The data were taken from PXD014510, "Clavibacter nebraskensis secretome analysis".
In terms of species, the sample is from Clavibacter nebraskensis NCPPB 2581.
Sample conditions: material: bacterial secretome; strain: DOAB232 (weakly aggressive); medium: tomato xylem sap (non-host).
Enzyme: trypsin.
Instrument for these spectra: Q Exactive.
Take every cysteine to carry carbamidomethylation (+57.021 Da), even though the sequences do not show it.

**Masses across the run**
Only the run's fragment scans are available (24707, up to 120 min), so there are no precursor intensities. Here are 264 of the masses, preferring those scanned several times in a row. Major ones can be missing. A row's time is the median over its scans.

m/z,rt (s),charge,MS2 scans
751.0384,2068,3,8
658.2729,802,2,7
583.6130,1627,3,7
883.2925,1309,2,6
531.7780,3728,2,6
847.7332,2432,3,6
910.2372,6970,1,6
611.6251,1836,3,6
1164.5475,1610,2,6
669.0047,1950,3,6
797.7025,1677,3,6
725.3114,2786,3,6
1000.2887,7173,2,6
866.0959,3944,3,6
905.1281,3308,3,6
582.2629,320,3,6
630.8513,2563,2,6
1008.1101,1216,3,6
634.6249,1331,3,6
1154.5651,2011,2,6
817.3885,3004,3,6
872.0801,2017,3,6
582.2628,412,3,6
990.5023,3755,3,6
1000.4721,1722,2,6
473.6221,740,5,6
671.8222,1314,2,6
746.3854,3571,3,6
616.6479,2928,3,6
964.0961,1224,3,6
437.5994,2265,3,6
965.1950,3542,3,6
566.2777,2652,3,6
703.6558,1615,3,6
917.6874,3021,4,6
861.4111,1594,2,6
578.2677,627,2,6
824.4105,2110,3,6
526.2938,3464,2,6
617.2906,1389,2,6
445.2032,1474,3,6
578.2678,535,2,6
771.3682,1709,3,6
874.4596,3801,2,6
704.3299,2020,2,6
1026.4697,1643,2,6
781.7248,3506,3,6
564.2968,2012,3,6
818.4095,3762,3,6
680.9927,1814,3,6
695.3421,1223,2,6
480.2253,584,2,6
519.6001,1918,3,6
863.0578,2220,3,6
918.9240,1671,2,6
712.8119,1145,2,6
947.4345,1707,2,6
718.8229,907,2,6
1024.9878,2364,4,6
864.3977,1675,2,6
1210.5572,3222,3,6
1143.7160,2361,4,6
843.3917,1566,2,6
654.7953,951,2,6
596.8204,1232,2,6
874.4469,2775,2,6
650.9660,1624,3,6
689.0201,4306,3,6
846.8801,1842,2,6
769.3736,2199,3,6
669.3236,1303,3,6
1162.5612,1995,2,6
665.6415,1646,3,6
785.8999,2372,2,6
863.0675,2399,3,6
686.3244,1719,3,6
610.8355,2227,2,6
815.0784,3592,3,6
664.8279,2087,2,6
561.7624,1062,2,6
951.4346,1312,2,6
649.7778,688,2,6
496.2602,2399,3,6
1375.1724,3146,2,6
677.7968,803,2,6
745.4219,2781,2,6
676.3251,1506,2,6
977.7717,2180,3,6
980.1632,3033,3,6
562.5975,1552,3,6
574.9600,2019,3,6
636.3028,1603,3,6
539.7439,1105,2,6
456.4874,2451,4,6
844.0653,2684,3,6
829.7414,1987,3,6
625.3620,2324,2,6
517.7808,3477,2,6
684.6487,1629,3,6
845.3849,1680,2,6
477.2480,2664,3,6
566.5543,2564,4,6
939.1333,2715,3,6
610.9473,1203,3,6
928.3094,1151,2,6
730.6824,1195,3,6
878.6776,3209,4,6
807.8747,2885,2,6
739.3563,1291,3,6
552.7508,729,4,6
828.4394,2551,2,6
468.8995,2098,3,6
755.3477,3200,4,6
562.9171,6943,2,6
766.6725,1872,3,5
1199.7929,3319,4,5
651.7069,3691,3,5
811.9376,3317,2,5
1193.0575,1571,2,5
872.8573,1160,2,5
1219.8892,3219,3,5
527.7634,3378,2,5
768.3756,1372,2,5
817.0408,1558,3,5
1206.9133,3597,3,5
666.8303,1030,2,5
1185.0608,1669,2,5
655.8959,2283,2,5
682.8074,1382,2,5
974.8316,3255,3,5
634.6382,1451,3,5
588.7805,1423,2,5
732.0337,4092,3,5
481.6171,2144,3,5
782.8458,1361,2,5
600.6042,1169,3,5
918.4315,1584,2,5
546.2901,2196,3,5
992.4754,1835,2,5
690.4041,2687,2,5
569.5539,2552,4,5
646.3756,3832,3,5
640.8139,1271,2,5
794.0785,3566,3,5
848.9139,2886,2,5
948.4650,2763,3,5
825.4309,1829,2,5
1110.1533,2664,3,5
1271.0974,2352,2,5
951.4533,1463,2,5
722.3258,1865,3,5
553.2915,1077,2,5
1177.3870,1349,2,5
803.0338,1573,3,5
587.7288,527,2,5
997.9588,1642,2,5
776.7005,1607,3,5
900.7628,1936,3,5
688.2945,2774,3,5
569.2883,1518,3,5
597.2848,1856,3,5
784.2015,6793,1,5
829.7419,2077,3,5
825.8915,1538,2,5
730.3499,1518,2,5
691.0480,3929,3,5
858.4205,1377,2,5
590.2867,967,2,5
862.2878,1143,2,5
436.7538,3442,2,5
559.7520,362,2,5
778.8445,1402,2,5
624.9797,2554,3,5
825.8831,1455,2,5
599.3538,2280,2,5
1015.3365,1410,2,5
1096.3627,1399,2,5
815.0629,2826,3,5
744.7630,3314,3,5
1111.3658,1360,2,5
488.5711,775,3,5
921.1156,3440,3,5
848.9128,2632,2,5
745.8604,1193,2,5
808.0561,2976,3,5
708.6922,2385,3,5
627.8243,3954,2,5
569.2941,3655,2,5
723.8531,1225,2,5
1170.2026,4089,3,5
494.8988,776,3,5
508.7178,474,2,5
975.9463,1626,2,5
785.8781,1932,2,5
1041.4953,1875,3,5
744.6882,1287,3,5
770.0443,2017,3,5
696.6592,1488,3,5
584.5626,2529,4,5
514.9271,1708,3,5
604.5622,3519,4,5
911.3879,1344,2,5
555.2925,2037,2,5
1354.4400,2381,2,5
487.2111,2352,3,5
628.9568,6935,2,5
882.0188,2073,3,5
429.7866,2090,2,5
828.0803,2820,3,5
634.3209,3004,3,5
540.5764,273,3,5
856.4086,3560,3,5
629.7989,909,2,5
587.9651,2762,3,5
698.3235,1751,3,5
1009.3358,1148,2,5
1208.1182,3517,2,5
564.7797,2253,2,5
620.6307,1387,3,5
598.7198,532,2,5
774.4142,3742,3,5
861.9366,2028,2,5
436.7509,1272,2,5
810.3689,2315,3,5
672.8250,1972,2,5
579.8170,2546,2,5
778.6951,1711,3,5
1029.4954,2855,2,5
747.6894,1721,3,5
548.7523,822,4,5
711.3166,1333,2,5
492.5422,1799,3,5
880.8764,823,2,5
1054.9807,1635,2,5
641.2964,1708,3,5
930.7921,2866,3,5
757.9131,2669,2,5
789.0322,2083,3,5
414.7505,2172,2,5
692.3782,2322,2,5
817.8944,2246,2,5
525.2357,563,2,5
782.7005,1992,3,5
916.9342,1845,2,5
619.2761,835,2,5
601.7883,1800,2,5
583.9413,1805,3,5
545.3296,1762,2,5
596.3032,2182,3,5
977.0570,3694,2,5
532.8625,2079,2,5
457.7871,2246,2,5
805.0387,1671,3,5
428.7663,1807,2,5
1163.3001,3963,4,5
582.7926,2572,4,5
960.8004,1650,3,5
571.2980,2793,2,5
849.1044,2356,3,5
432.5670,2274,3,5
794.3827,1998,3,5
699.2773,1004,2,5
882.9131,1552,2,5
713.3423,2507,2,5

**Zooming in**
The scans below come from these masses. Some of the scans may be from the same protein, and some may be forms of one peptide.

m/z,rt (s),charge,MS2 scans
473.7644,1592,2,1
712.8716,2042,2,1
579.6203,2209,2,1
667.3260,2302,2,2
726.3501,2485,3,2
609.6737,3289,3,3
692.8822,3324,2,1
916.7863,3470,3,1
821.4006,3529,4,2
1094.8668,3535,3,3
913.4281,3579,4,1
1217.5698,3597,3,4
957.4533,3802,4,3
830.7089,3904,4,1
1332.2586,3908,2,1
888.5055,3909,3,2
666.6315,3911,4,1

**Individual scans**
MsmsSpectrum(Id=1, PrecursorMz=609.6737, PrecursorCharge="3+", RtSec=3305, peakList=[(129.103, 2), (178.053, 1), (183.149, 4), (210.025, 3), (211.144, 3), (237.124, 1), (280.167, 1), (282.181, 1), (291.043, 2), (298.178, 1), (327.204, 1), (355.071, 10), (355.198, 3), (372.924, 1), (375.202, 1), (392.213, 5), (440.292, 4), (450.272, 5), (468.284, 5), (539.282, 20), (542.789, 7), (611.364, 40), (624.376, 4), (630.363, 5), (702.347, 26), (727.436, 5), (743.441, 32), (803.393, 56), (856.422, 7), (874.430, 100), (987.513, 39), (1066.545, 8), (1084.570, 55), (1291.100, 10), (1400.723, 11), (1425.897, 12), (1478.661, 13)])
Fragment matches: 874.430 is y8, 803.393 is y7, 1084.570 is y10, 987.513 is y9, 743.441 is b7, 702.347 is y6, 539.282 is y5, 1066.545 is y10-H2O, 856.422 is y8-H2O, 542.789 is y10^2, 392.213 is y4, 468.284 is b9-H2O^2, 630.363 is b6, 183.149 is LP-CO internal, 355.198 is PTVG internal, 211.144 is LP internal, 129.103 is y1-H2O, 327.204 is KPT internal, 280.167 is PTV-H2O internal, 298.178 is PTV internal, 282.181 is PLA internal
Suggested sequence: FKPTVGLPLATYFSGTK (confidence 99%)
Protein: Glycerol kinase (glpK, A0AAI8ZIS0)

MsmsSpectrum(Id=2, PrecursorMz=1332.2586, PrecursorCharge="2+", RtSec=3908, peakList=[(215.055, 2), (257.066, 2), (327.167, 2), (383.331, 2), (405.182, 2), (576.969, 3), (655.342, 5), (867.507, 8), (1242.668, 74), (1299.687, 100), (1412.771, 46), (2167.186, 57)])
Fragment matches: 1299.687 is y13, 1242.668 is y12, 1412.771 is y14, 327.167 is PQT internal
Suggested sequence: IGTILPQTGSLAVLGPPEFAGVDLAVK (confidence 60%); alternatively another sequence or form (confidence 40%)
Protein: Branched-chain amino acid ABC transporter,substrate-binding protein (livK, A0AAI8ZK40), if the peptide is right

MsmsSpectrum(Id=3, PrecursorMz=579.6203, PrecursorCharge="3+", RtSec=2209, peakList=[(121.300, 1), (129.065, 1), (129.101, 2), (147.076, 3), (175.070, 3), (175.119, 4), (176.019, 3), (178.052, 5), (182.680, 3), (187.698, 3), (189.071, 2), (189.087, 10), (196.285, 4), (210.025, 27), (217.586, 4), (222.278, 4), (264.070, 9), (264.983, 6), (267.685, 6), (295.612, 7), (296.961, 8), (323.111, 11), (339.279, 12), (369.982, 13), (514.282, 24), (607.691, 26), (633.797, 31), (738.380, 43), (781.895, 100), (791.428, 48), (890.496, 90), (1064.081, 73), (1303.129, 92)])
Fragment matches: 781.895 is y14^2, 890.496 is y8, 791.428 is y7, 738.380 is y13^2, 514.282 is y9^2, 175.119 is y1, 147.076 is a2, 175.070 is b2
Suggested sequence: SSSEVYGHVESSSLLR (confidence 90%)
Protein: Glycerol kinase (glpK, A0AAI8ZIS0)

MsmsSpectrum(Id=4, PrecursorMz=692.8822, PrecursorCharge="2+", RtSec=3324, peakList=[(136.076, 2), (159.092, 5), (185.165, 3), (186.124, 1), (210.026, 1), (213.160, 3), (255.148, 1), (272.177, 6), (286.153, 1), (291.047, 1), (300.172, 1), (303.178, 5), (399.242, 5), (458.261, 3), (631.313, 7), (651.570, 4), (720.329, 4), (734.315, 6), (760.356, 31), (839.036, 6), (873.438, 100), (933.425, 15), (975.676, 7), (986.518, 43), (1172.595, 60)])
Fragment matches: 873.438 is y8, 1172.595 is y10, 986.518 is y9, 760.356 is y7, 631.313 is y6, 272.177 is WI-CO internal, 159.092 is W immonium, 303.178 is y3, 399.242 is b3, 185.165 is a2, 213.160 is b2, 286.153 is y3-NH3, 300.172 is WI internal
Suggested sequence: IVWILENVDGAR (confidence 99%)
Protein: Glycerol kinase (glpK, A0AAI8ZIS0)

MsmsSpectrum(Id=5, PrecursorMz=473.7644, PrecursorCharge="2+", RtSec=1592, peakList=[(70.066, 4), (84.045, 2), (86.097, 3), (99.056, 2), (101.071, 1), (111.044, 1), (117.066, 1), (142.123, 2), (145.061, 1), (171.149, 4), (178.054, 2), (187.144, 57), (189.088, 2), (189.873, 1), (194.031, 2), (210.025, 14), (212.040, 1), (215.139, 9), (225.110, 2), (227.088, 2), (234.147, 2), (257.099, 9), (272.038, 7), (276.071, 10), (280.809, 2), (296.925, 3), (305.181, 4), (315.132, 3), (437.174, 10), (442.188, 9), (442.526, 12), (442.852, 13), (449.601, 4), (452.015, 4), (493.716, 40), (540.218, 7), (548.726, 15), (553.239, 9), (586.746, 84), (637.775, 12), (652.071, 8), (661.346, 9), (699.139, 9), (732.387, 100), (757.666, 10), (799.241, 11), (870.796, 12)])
Fragment matches: no assignments
Suggested sequence: unknown

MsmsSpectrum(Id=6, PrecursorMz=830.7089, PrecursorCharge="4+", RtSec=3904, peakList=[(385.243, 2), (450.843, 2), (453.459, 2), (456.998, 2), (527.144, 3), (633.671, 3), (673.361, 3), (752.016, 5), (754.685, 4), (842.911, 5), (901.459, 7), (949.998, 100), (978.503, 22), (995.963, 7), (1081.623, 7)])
Fragment matches: 949.998 is y18^2, 978.503 is y19^2, 1081.623 is b11, 901.459 is y17^2, 633.671 is y18^3, 385.243 is b4
Suggested sequence: IGTILPQTGSLAVLGPPEFAGVDLAVKDINDAK (confidence 60%); alternatively another sequence or form (confidence 40%)
Protein: Branched-chain amino acid ABC transporter,substrate-binding protein (livK, A0AAI8ZK40), if the peptide is right

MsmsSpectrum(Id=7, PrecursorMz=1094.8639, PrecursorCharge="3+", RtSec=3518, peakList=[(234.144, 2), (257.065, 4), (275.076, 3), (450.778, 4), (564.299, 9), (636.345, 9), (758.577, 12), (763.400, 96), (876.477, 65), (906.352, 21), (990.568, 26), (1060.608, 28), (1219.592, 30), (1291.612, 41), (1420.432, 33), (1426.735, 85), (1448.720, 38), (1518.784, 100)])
Fragment matches: 1518.784 is y17, 763.400 is y9, 876.477 is y10, 1060.608 is y12, 906.352 is b9, 564.299 is y6, 234.144 is y2
Suggested sequence: DSGDTTTDIASQSATSLIADGNTAIIGAASSGVSK (confidence 60%); alternatively another sequence or form (confidence 40%)
Protein: Branched-chain amino acid ABC transporter,substrate-binding protein (livK, A0AAI8ZK40), if the peptide is right

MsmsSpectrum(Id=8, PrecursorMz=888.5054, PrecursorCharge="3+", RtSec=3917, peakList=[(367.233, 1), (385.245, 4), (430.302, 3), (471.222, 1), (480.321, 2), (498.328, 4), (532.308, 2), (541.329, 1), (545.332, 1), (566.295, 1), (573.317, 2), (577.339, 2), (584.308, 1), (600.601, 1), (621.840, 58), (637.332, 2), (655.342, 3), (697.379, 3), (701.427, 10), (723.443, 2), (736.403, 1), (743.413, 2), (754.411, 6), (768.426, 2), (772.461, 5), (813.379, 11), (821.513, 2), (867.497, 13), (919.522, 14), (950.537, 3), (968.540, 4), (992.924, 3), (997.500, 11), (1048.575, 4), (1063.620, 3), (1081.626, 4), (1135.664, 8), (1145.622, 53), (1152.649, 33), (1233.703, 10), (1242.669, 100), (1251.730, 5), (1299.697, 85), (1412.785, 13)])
Fragment matches: 1242.669 is y12, 1299.697 is y13, 621.840 is y12^2, 1145.622 is y11, 1152.649 is b12, 919.522 is y9, 1412.785 is y14, 701.427 is y7, 1233.703 is b13-H2O, 1251.730 is b13, 772.461 is y8, 498.328 is b5, 1081.626 is b11, 968.540 is b10, 385.245 is b4, 1048.575 is y10, 950.537 is b10-H2O, 1063.620 is b11-H2O, 430.302 is y4, 573.317 is y11^2, 723.443 is b7, 480.321 is b5-H2O, 545.332 is y5, 471.222 is PPEF internal, 584.308 is PQTGSL internal, 367.233 is b4-H2O
Suggested sequence: IGTILPQTGSLAVLGPPEFAGVDLAVK (confidence 99%)
Protein: Branched-chain amino acid ABC transporter,substrate-binding protein (livK, A0AAI8ZK40)

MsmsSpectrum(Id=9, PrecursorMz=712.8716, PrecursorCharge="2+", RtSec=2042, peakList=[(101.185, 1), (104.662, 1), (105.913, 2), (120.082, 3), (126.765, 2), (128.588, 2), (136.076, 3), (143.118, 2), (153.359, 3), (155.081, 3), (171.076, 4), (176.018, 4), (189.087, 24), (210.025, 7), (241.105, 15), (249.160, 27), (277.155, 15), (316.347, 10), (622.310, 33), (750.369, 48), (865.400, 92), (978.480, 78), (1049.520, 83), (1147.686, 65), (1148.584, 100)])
Fragment matches: 1148.584 is y11, 865.400 is y8, 1049.520 is y10, 978.480 is y9, 750.369 is y7, 622.310 is y6, 249.160 is a2, 189.087 is TS internal, 277.155 is b2, 171.076 is TS-H2O internal, 136.076 is Y immonium
Suggested sequence: YIVAIDQGTTSTR (confidence 99%)
Protein: Glycerol kinase (glpK, A0AAI8ZIS0)

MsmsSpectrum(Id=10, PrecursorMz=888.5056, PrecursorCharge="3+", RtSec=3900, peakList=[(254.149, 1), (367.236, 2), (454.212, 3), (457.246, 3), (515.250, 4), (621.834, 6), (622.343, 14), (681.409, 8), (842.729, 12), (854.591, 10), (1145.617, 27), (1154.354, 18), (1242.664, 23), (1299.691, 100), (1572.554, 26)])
Same precursor as scan 8 and at about the same time. Shared peaks include scan 8's y11, y12, y12^2 and y13.
Fragment matches: 1299.691 is y13, 1145.617 is y11, 1242.664 is y12, 621.834 is y12^2, 367.236 is b4-H2O, 254.149 is b3-H2O
Suggested sequence: IGTILPQTGSLAVLGPPEFAGVDLAVK (confidence 60%); alternatively another sequence or form (confidence 40%)
Protein: Branched-chain amino acid ABC transporter,substrate-binding protein (livK, A0AAI8ZK40), if the peptide is right

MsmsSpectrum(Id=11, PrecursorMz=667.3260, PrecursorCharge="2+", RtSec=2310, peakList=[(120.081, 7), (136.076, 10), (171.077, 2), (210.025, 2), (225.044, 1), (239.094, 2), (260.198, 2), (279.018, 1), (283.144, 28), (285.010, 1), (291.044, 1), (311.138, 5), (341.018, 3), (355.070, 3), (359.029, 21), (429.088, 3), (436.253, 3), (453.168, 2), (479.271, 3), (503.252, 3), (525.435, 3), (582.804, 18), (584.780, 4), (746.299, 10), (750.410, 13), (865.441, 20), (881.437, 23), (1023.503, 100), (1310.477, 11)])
Fragment matches: 1023.503 is y10, 283.144 is a2, 865.441 is y8, 750.410 is y7, 136.076 is Y immonium, 120.081 is F immonium, 311.138 is b2, 584.780 is y11-H2O^2, 503.252 is y10-H2O^2, 260.198 is y2
Suggested sequence: FYGTDGNYGVIK (confidence 90%)
Protein: Branched-chain amino acid ABC transporter,substrate-binding protein (livK, A0AAI8ZK40)

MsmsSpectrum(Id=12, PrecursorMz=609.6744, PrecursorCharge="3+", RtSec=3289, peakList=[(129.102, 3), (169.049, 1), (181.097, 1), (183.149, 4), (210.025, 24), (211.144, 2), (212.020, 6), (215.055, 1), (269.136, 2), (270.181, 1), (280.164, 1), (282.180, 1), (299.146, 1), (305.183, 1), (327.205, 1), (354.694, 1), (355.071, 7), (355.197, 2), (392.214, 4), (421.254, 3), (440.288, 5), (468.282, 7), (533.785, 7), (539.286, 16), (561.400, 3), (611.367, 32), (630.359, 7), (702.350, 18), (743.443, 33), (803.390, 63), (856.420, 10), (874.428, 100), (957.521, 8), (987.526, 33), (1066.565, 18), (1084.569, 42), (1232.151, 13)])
The same precursor as scan 1 and at about the same time. The peaks in common include that scan's b7, y4, y5, y6, y7, y8, y9 and y10.
Fragment matches: 874.428 is y8, 803.390 is y7, 1084.569 is y10, 743.443 is b7, 987.526 is y9, 1066.565 is y10-H2O, 702.350 is y6, 539.286 is y5, 856.420 is y8-H2O, 468.282 is b9-H2O^2, 533.785 is y10-H2O^2, 630.359 is b6, 392.214 is y4, 183.149 is LP-CO internal, 129.102 is y1-H2O, 211.144 is LP internal, 355.197 is PTVG internal, 327.205 is KPT internal, 282.180 is PLA internal, 270.181 is VGL internal, 305.183 is y3
Suggested sequence: FKPTVGLPLATYFSGTK (confidence 99%)
Protein: Glycerol kinase (glpK, A0AAI8ZIS0)

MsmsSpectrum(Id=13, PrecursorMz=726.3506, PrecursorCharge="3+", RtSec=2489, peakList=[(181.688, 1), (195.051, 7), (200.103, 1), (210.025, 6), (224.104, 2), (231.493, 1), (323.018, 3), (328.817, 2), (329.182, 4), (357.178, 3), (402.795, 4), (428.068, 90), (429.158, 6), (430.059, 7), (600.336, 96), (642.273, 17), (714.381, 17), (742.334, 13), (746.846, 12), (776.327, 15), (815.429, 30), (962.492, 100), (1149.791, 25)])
Fragment matches: 962.492 is y9, 600.336 is y6, 815.429 is y8, 642.273 is b6-H2O, 714.381 is y7, 429.158 is b4-H2O, 329.182 is y3-H2O, 357.178 is DIAG internal, 200.103 is AQ internal
Suggested sequence: ETDTNVDIAGAQFTNPGVEAK (confidence 60%); alternatively another sequence or form (confidence 40%)
Protein: Branched-chain amino acid ABC transporter,substrate-binding protein (livK, A0AAI8ZK40), if the peptide is right

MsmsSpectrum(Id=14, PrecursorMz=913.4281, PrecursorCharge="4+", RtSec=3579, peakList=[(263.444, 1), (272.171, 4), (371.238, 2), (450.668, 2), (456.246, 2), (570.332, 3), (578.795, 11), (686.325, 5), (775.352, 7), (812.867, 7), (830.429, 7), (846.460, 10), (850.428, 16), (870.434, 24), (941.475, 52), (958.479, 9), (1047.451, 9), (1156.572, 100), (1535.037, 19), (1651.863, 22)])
Fragment matches: 1156.572 is y10, 941.475 is y8-NH3, 578.795 is y10^2, 958.479 is y8, 686.325 is b7
Suggested sequence: LIADGTDIDYDGLSGPITFDENGDPTEAYVSVYK (confidence 60%); alternatively another sequence or form (confidence 40%)
Protein: Branched-chain amino acid ABC transporter,substrate-binding protein (livK, A0AAI8ZK40), if the peptide is right

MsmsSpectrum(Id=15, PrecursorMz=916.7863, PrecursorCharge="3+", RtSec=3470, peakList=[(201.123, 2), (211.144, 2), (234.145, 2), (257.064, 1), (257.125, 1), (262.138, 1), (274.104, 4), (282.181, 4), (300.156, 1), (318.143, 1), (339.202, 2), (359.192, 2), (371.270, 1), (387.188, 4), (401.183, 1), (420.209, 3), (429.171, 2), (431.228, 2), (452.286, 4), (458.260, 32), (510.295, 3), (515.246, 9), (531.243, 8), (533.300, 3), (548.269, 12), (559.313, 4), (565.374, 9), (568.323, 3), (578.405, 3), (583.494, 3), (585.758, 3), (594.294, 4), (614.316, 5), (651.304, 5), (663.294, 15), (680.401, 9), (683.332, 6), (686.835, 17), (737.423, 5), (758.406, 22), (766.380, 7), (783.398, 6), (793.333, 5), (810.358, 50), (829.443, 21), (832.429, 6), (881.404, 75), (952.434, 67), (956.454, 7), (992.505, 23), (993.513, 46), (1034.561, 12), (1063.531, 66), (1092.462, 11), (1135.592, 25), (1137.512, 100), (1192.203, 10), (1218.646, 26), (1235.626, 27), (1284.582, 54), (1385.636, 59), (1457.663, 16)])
Fragment matches: 1137.512 is y11, 881.404 is y8, 952.434 is y9, 1385.636 is y13, 1284.582 is y12, 810.358 is y7, 663.294 is y6, 548.269 is y5, 680.401 is b7, 565.374 is PIAGIL internal, 531.243 is y5-NH3, 793.333 is y7-NH3, 282.181 is PIA internal, 452.286 is PIAGI internal, 420.209 is y4, 510.295 is b5, 201.123 is a2, 429.171 is GDQQ internal, 339.202 is PIAG internal, 211.144 is PI internal, 234.145 is y2, 257.125 is QQ internal
Suggested sequence: EVPIAGILGDQQAATFGQAAFDQGESK (confidence 90%)
Protein: Glycerol kinase (glpK, A0AAI8ZIS0)
Apparently also in the isolation window: SADIQVM[Oxidation]AGDSPLAAATAAYAAQTPVDK [z=3] - 262.138 is y2, 274.104 is b3, 387.188 is b4, 458.260 is y4, 515.246 is b5, 614.316 is b6, 758.406 is y7, 829.443 is y8, 992.505 is y9, 1235.626 is y12

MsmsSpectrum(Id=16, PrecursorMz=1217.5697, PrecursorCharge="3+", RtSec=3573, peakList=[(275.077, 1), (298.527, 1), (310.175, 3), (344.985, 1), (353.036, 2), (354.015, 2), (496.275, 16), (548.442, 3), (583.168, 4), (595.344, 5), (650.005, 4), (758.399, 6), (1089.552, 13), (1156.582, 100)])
Fragment matches: 1156.582 is y10, 496.275 is y4, 758.399 is y6, 595.344 is y5, 310.175 is y2
Suggested sequence: LIADGTDIDYDGLSGPITFDENGDPTEAYVSVYK (confidence 60%); alternatively another sequence or form (confidence 40%)
Protein: Branched-chain amino acid ABC transporter,substrate-binding protein (livK, A0AAI8ZK40), if the peptide is right

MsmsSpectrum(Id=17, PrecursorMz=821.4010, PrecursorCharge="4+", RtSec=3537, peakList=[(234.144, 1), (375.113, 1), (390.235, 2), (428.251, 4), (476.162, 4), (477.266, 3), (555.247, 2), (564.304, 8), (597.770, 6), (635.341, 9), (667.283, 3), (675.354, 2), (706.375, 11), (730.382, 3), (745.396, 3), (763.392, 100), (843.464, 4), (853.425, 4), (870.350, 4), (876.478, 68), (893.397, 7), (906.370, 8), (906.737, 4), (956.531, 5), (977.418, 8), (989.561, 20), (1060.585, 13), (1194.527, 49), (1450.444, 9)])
Fragment matches: 763.392 is y9, 876.478 is y10, 989.561 is y11, 1060.585 is y12, 706.375 is y8, 635.341 is y7, 564.304 is y6, 977.418 is b10, 906.370 is b9, 476.162 is b5, 745.396 is y9-H2O, 477.266 is y5, 390.235 is y4, 234.144 is y2, 375.113 is b4
Suggested sequence: DSGDTTTDIASQSATSLIADGNTAIIGAASSGVSK (confidence 90%)
Protein: Branched-chain amino acid ABC transporter,substrate-binding protein (livK, A0AAI8ZK40)

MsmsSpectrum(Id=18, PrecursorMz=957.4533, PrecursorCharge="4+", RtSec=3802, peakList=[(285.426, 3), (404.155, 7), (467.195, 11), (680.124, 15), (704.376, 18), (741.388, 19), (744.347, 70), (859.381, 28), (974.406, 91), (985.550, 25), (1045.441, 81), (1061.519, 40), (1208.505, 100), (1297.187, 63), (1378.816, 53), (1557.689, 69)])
Fragment matches: 1208.505 is y9, 974.406 is y7, 1045.441 is y8, 744.347 is y5, 1557.689 is y12, 1061.519 is b10, 859.381 is y6
Suggested sequence: TFIDQVTQAGVVQLSPANTSPDFTTYADDGYYWR (confidence 60%); alternatively another sequence or form (confidence 40%)
Protein: Branched-chain amino acid ABC transporter,substrate-binding protein (livK, A0AAI8ZK40), if the peptide is right

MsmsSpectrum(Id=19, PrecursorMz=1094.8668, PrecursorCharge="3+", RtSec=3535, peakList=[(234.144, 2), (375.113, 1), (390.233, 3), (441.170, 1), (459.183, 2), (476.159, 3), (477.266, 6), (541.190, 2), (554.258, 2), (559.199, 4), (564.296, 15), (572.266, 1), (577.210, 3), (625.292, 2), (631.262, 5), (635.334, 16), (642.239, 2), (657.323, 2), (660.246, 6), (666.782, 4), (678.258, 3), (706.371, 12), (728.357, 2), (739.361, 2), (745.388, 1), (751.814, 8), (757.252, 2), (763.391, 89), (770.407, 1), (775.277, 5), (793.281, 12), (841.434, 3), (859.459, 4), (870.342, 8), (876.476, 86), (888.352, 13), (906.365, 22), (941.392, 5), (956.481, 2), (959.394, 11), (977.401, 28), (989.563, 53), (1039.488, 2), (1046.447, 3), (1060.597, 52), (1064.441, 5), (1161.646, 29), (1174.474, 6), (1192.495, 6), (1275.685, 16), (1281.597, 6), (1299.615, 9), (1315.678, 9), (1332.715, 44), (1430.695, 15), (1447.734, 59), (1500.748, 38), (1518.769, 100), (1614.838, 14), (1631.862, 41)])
Same neutral mass as scan 17, in a different charge state and at about the same time. The peaks in common include that scan's y5, y6, y7, y8, y9, y10, y11 and y12.
Fragment matches: 1518.769 is y17, 763.391 is y9, 876.476 is y10, 1447.734 is y16, 989.563 is y11, 1060.597 is y12, 1332.715 is y15, 1631.862 is y18, 1500.748 is y17-H2O, 1161.646 is y13, 977.401 is b10, 906.365 is b9, 635.334 is y7, 1275.685 is y14, 564.296 is y6, 1430.695 is y16-NH3, 1614.838 is y18-NH3, 888.352 is b9-H2O, 793.281 is b8, 706.371 is y8, 959.394 is b10-H2O, 1315.678 is y15-NH3, 1192.495 is b12, 660.246 is b7-H2O, 477.266 is y5, 1174.474 is b12-H2O, 1064.441 is b11, 775.277 is b8-H2O, 559.199 is b6-H2O, 476.159 is b5, 678.258 is b7, 577.210 is b6, 390.233 is y4, 234.144 is y2, 745.388 is y9-H2O, 375.113 is b4
Suggested sequence: DSGDTTTDIASQSATSLIADGNTAIIGAASSGVSK (confidence 99%)
Protein: Branched-chain amino acid ABC transporter,substrate-binding protein (livK, A0AAI8ZK40)

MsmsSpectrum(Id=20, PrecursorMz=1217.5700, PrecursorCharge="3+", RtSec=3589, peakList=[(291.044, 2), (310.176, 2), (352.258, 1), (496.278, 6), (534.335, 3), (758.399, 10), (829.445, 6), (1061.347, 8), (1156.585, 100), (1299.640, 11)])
Fragment matches: 1156.585 is y10, 758.399 is y6, 496.278 is y4, 829.445 is y7, 310.176 is y2
Suggested sequence: LIADGTDIDYDGLSGPITFDENGDPTEAYVSVYK (confidence 60%); alternatively another sequence or form (confidence 40%)
Protein: Branched-chain amino acid ABC transporter,substrate-binding protein (livK, A0AAI8ZK40), if the peptide is right

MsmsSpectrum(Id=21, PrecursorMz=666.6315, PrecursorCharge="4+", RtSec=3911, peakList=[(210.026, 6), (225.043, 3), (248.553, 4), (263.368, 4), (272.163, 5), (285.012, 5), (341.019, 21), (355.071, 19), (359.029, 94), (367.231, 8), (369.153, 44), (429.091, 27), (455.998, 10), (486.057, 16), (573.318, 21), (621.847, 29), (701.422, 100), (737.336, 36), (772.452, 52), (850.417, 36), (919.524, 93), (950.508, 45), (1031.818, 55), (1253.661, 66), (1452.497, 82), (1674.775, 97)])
The same neutral mass as scan 8, in a different charge state and at about the same time. Recurring here: scan 8's y7, y8, y9, y11^2 and y12^2.
Fragment matches: 701.422 is y7, 919.524 is y9, 772.452 is y8, 621.847 is y12^2, 573.318 is y11^2, 367.231 is b4-H2O, 272.163 is b3
Suggested sequence: IGTILPQTGSLAVLGPPEFAGVDLAVK (confidence 60%); alternatively another sequence or form (confidence 40%)
Protein: Branched-chain amino acid ABC transporter,substrate-binding protein (livK, A0AAI8ZK40), if the peptide is right

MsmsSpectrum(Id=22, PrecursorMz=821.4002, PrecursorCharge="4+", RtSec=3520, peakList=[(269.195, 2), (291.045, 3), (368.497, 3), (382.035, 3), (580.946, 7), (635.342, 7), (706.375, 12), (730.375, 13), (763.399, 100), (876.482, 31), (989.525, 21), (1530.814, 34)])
The same precursor as scan 17 and at about the same time. The peaks in common include that scan's y7, y8, y9 and y10.
Fragment matches: 763.399 is y9, 876.482 is y10, 706.375 is y8, 635.342 is y7
Suggested sequence: DSGDTTTDIASQSATSLIADGNTAIIGAASSGVSK (confidence 60%); alternatively another sequence or form (confidence 40%)
Protein: Branched-chain amino acid ABC transporter,substrate-binding protein (livK, A0AAI8ZK40), if the peptide is right

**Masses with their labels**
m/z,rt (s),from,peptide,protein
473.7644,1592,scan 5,unlabelled,-
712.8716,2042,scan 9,YIVAIDQGTTSTR,glpK
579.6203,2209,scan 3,SSSEVYGHVESSSLLR,glpK
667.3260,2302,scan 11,FYGTDGNYGVIK,livK
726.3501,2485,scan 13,ETDTNVDIAGAQFTNPGVEAK (uncertain),"livK, if the peptide is right"
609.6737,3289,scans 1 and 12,FKPTVGLPLATYFSGTK,glpK
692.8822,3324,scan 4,IVWILENVDGAR,glpK
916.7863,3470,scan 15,EVPIAGILGDQQAATFGQAAFDQGESK,glpK
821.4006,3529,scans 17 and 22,DSGDTTTDIASQSATSLIADGNTAIIGAASSGVSK,livK
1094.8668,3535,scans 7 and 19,DSGDTTTDIASQSATSLIADGNTAIIGAASSGVSK,livK
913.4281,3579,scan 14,LIADGTDIDYDGLSGPITFDENGDPTEAYVSVYK (uncertain),"livK, if the peptide is right"
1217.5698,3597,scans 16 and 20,LIADGTDIDYDGLSGPITFDENGDPTEAYVSVYK (uncertain),"livK, if the peptide is right"
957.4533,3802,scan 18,TFIDQVTQAGVVQLSPANTSPDFTTYADDGYYWR (uncertain),"livK, if the peptide is right"
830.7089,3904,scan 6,IGTILPQTGSLAVLGPPEFAGVDLAVKDINDAK (uncertain),"livK, if the peptide is right"
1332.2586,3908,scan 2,IGTILPQTGSLAVLGPPEFAGVDLAVK (uncertain),"livK, if the peptide is right"
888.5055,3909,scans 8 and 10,IGTILPQTGSLAVLGPPEFAGVDLAVK,livK
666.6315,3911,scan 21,IGTILPQTGSLAVLGPPEFAGVDLAVK (uncertain),"livK, if the peptide is right"

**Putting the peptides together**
- Scans 1, 3, 4, 9, 12 and 15: 5 peptides of Glycerol kinase (glpK, A0AAI8ZIS0). These scans cover residues 5-17, 124-152 and 222-264 of its 505 residues.
- Scans 8, 11, 17 and 19: 3 peptides of Branched-chain amino acid ABC transporter,substrate-binding protein (livK, A0AAI8ZK40). These scans cover residues 55-81, 98-132 and 271-282 of its 427 residues. Scans 2, 6, 7, 10, 13, 14, 16, 18, 20, 21 and 22 may belong here too.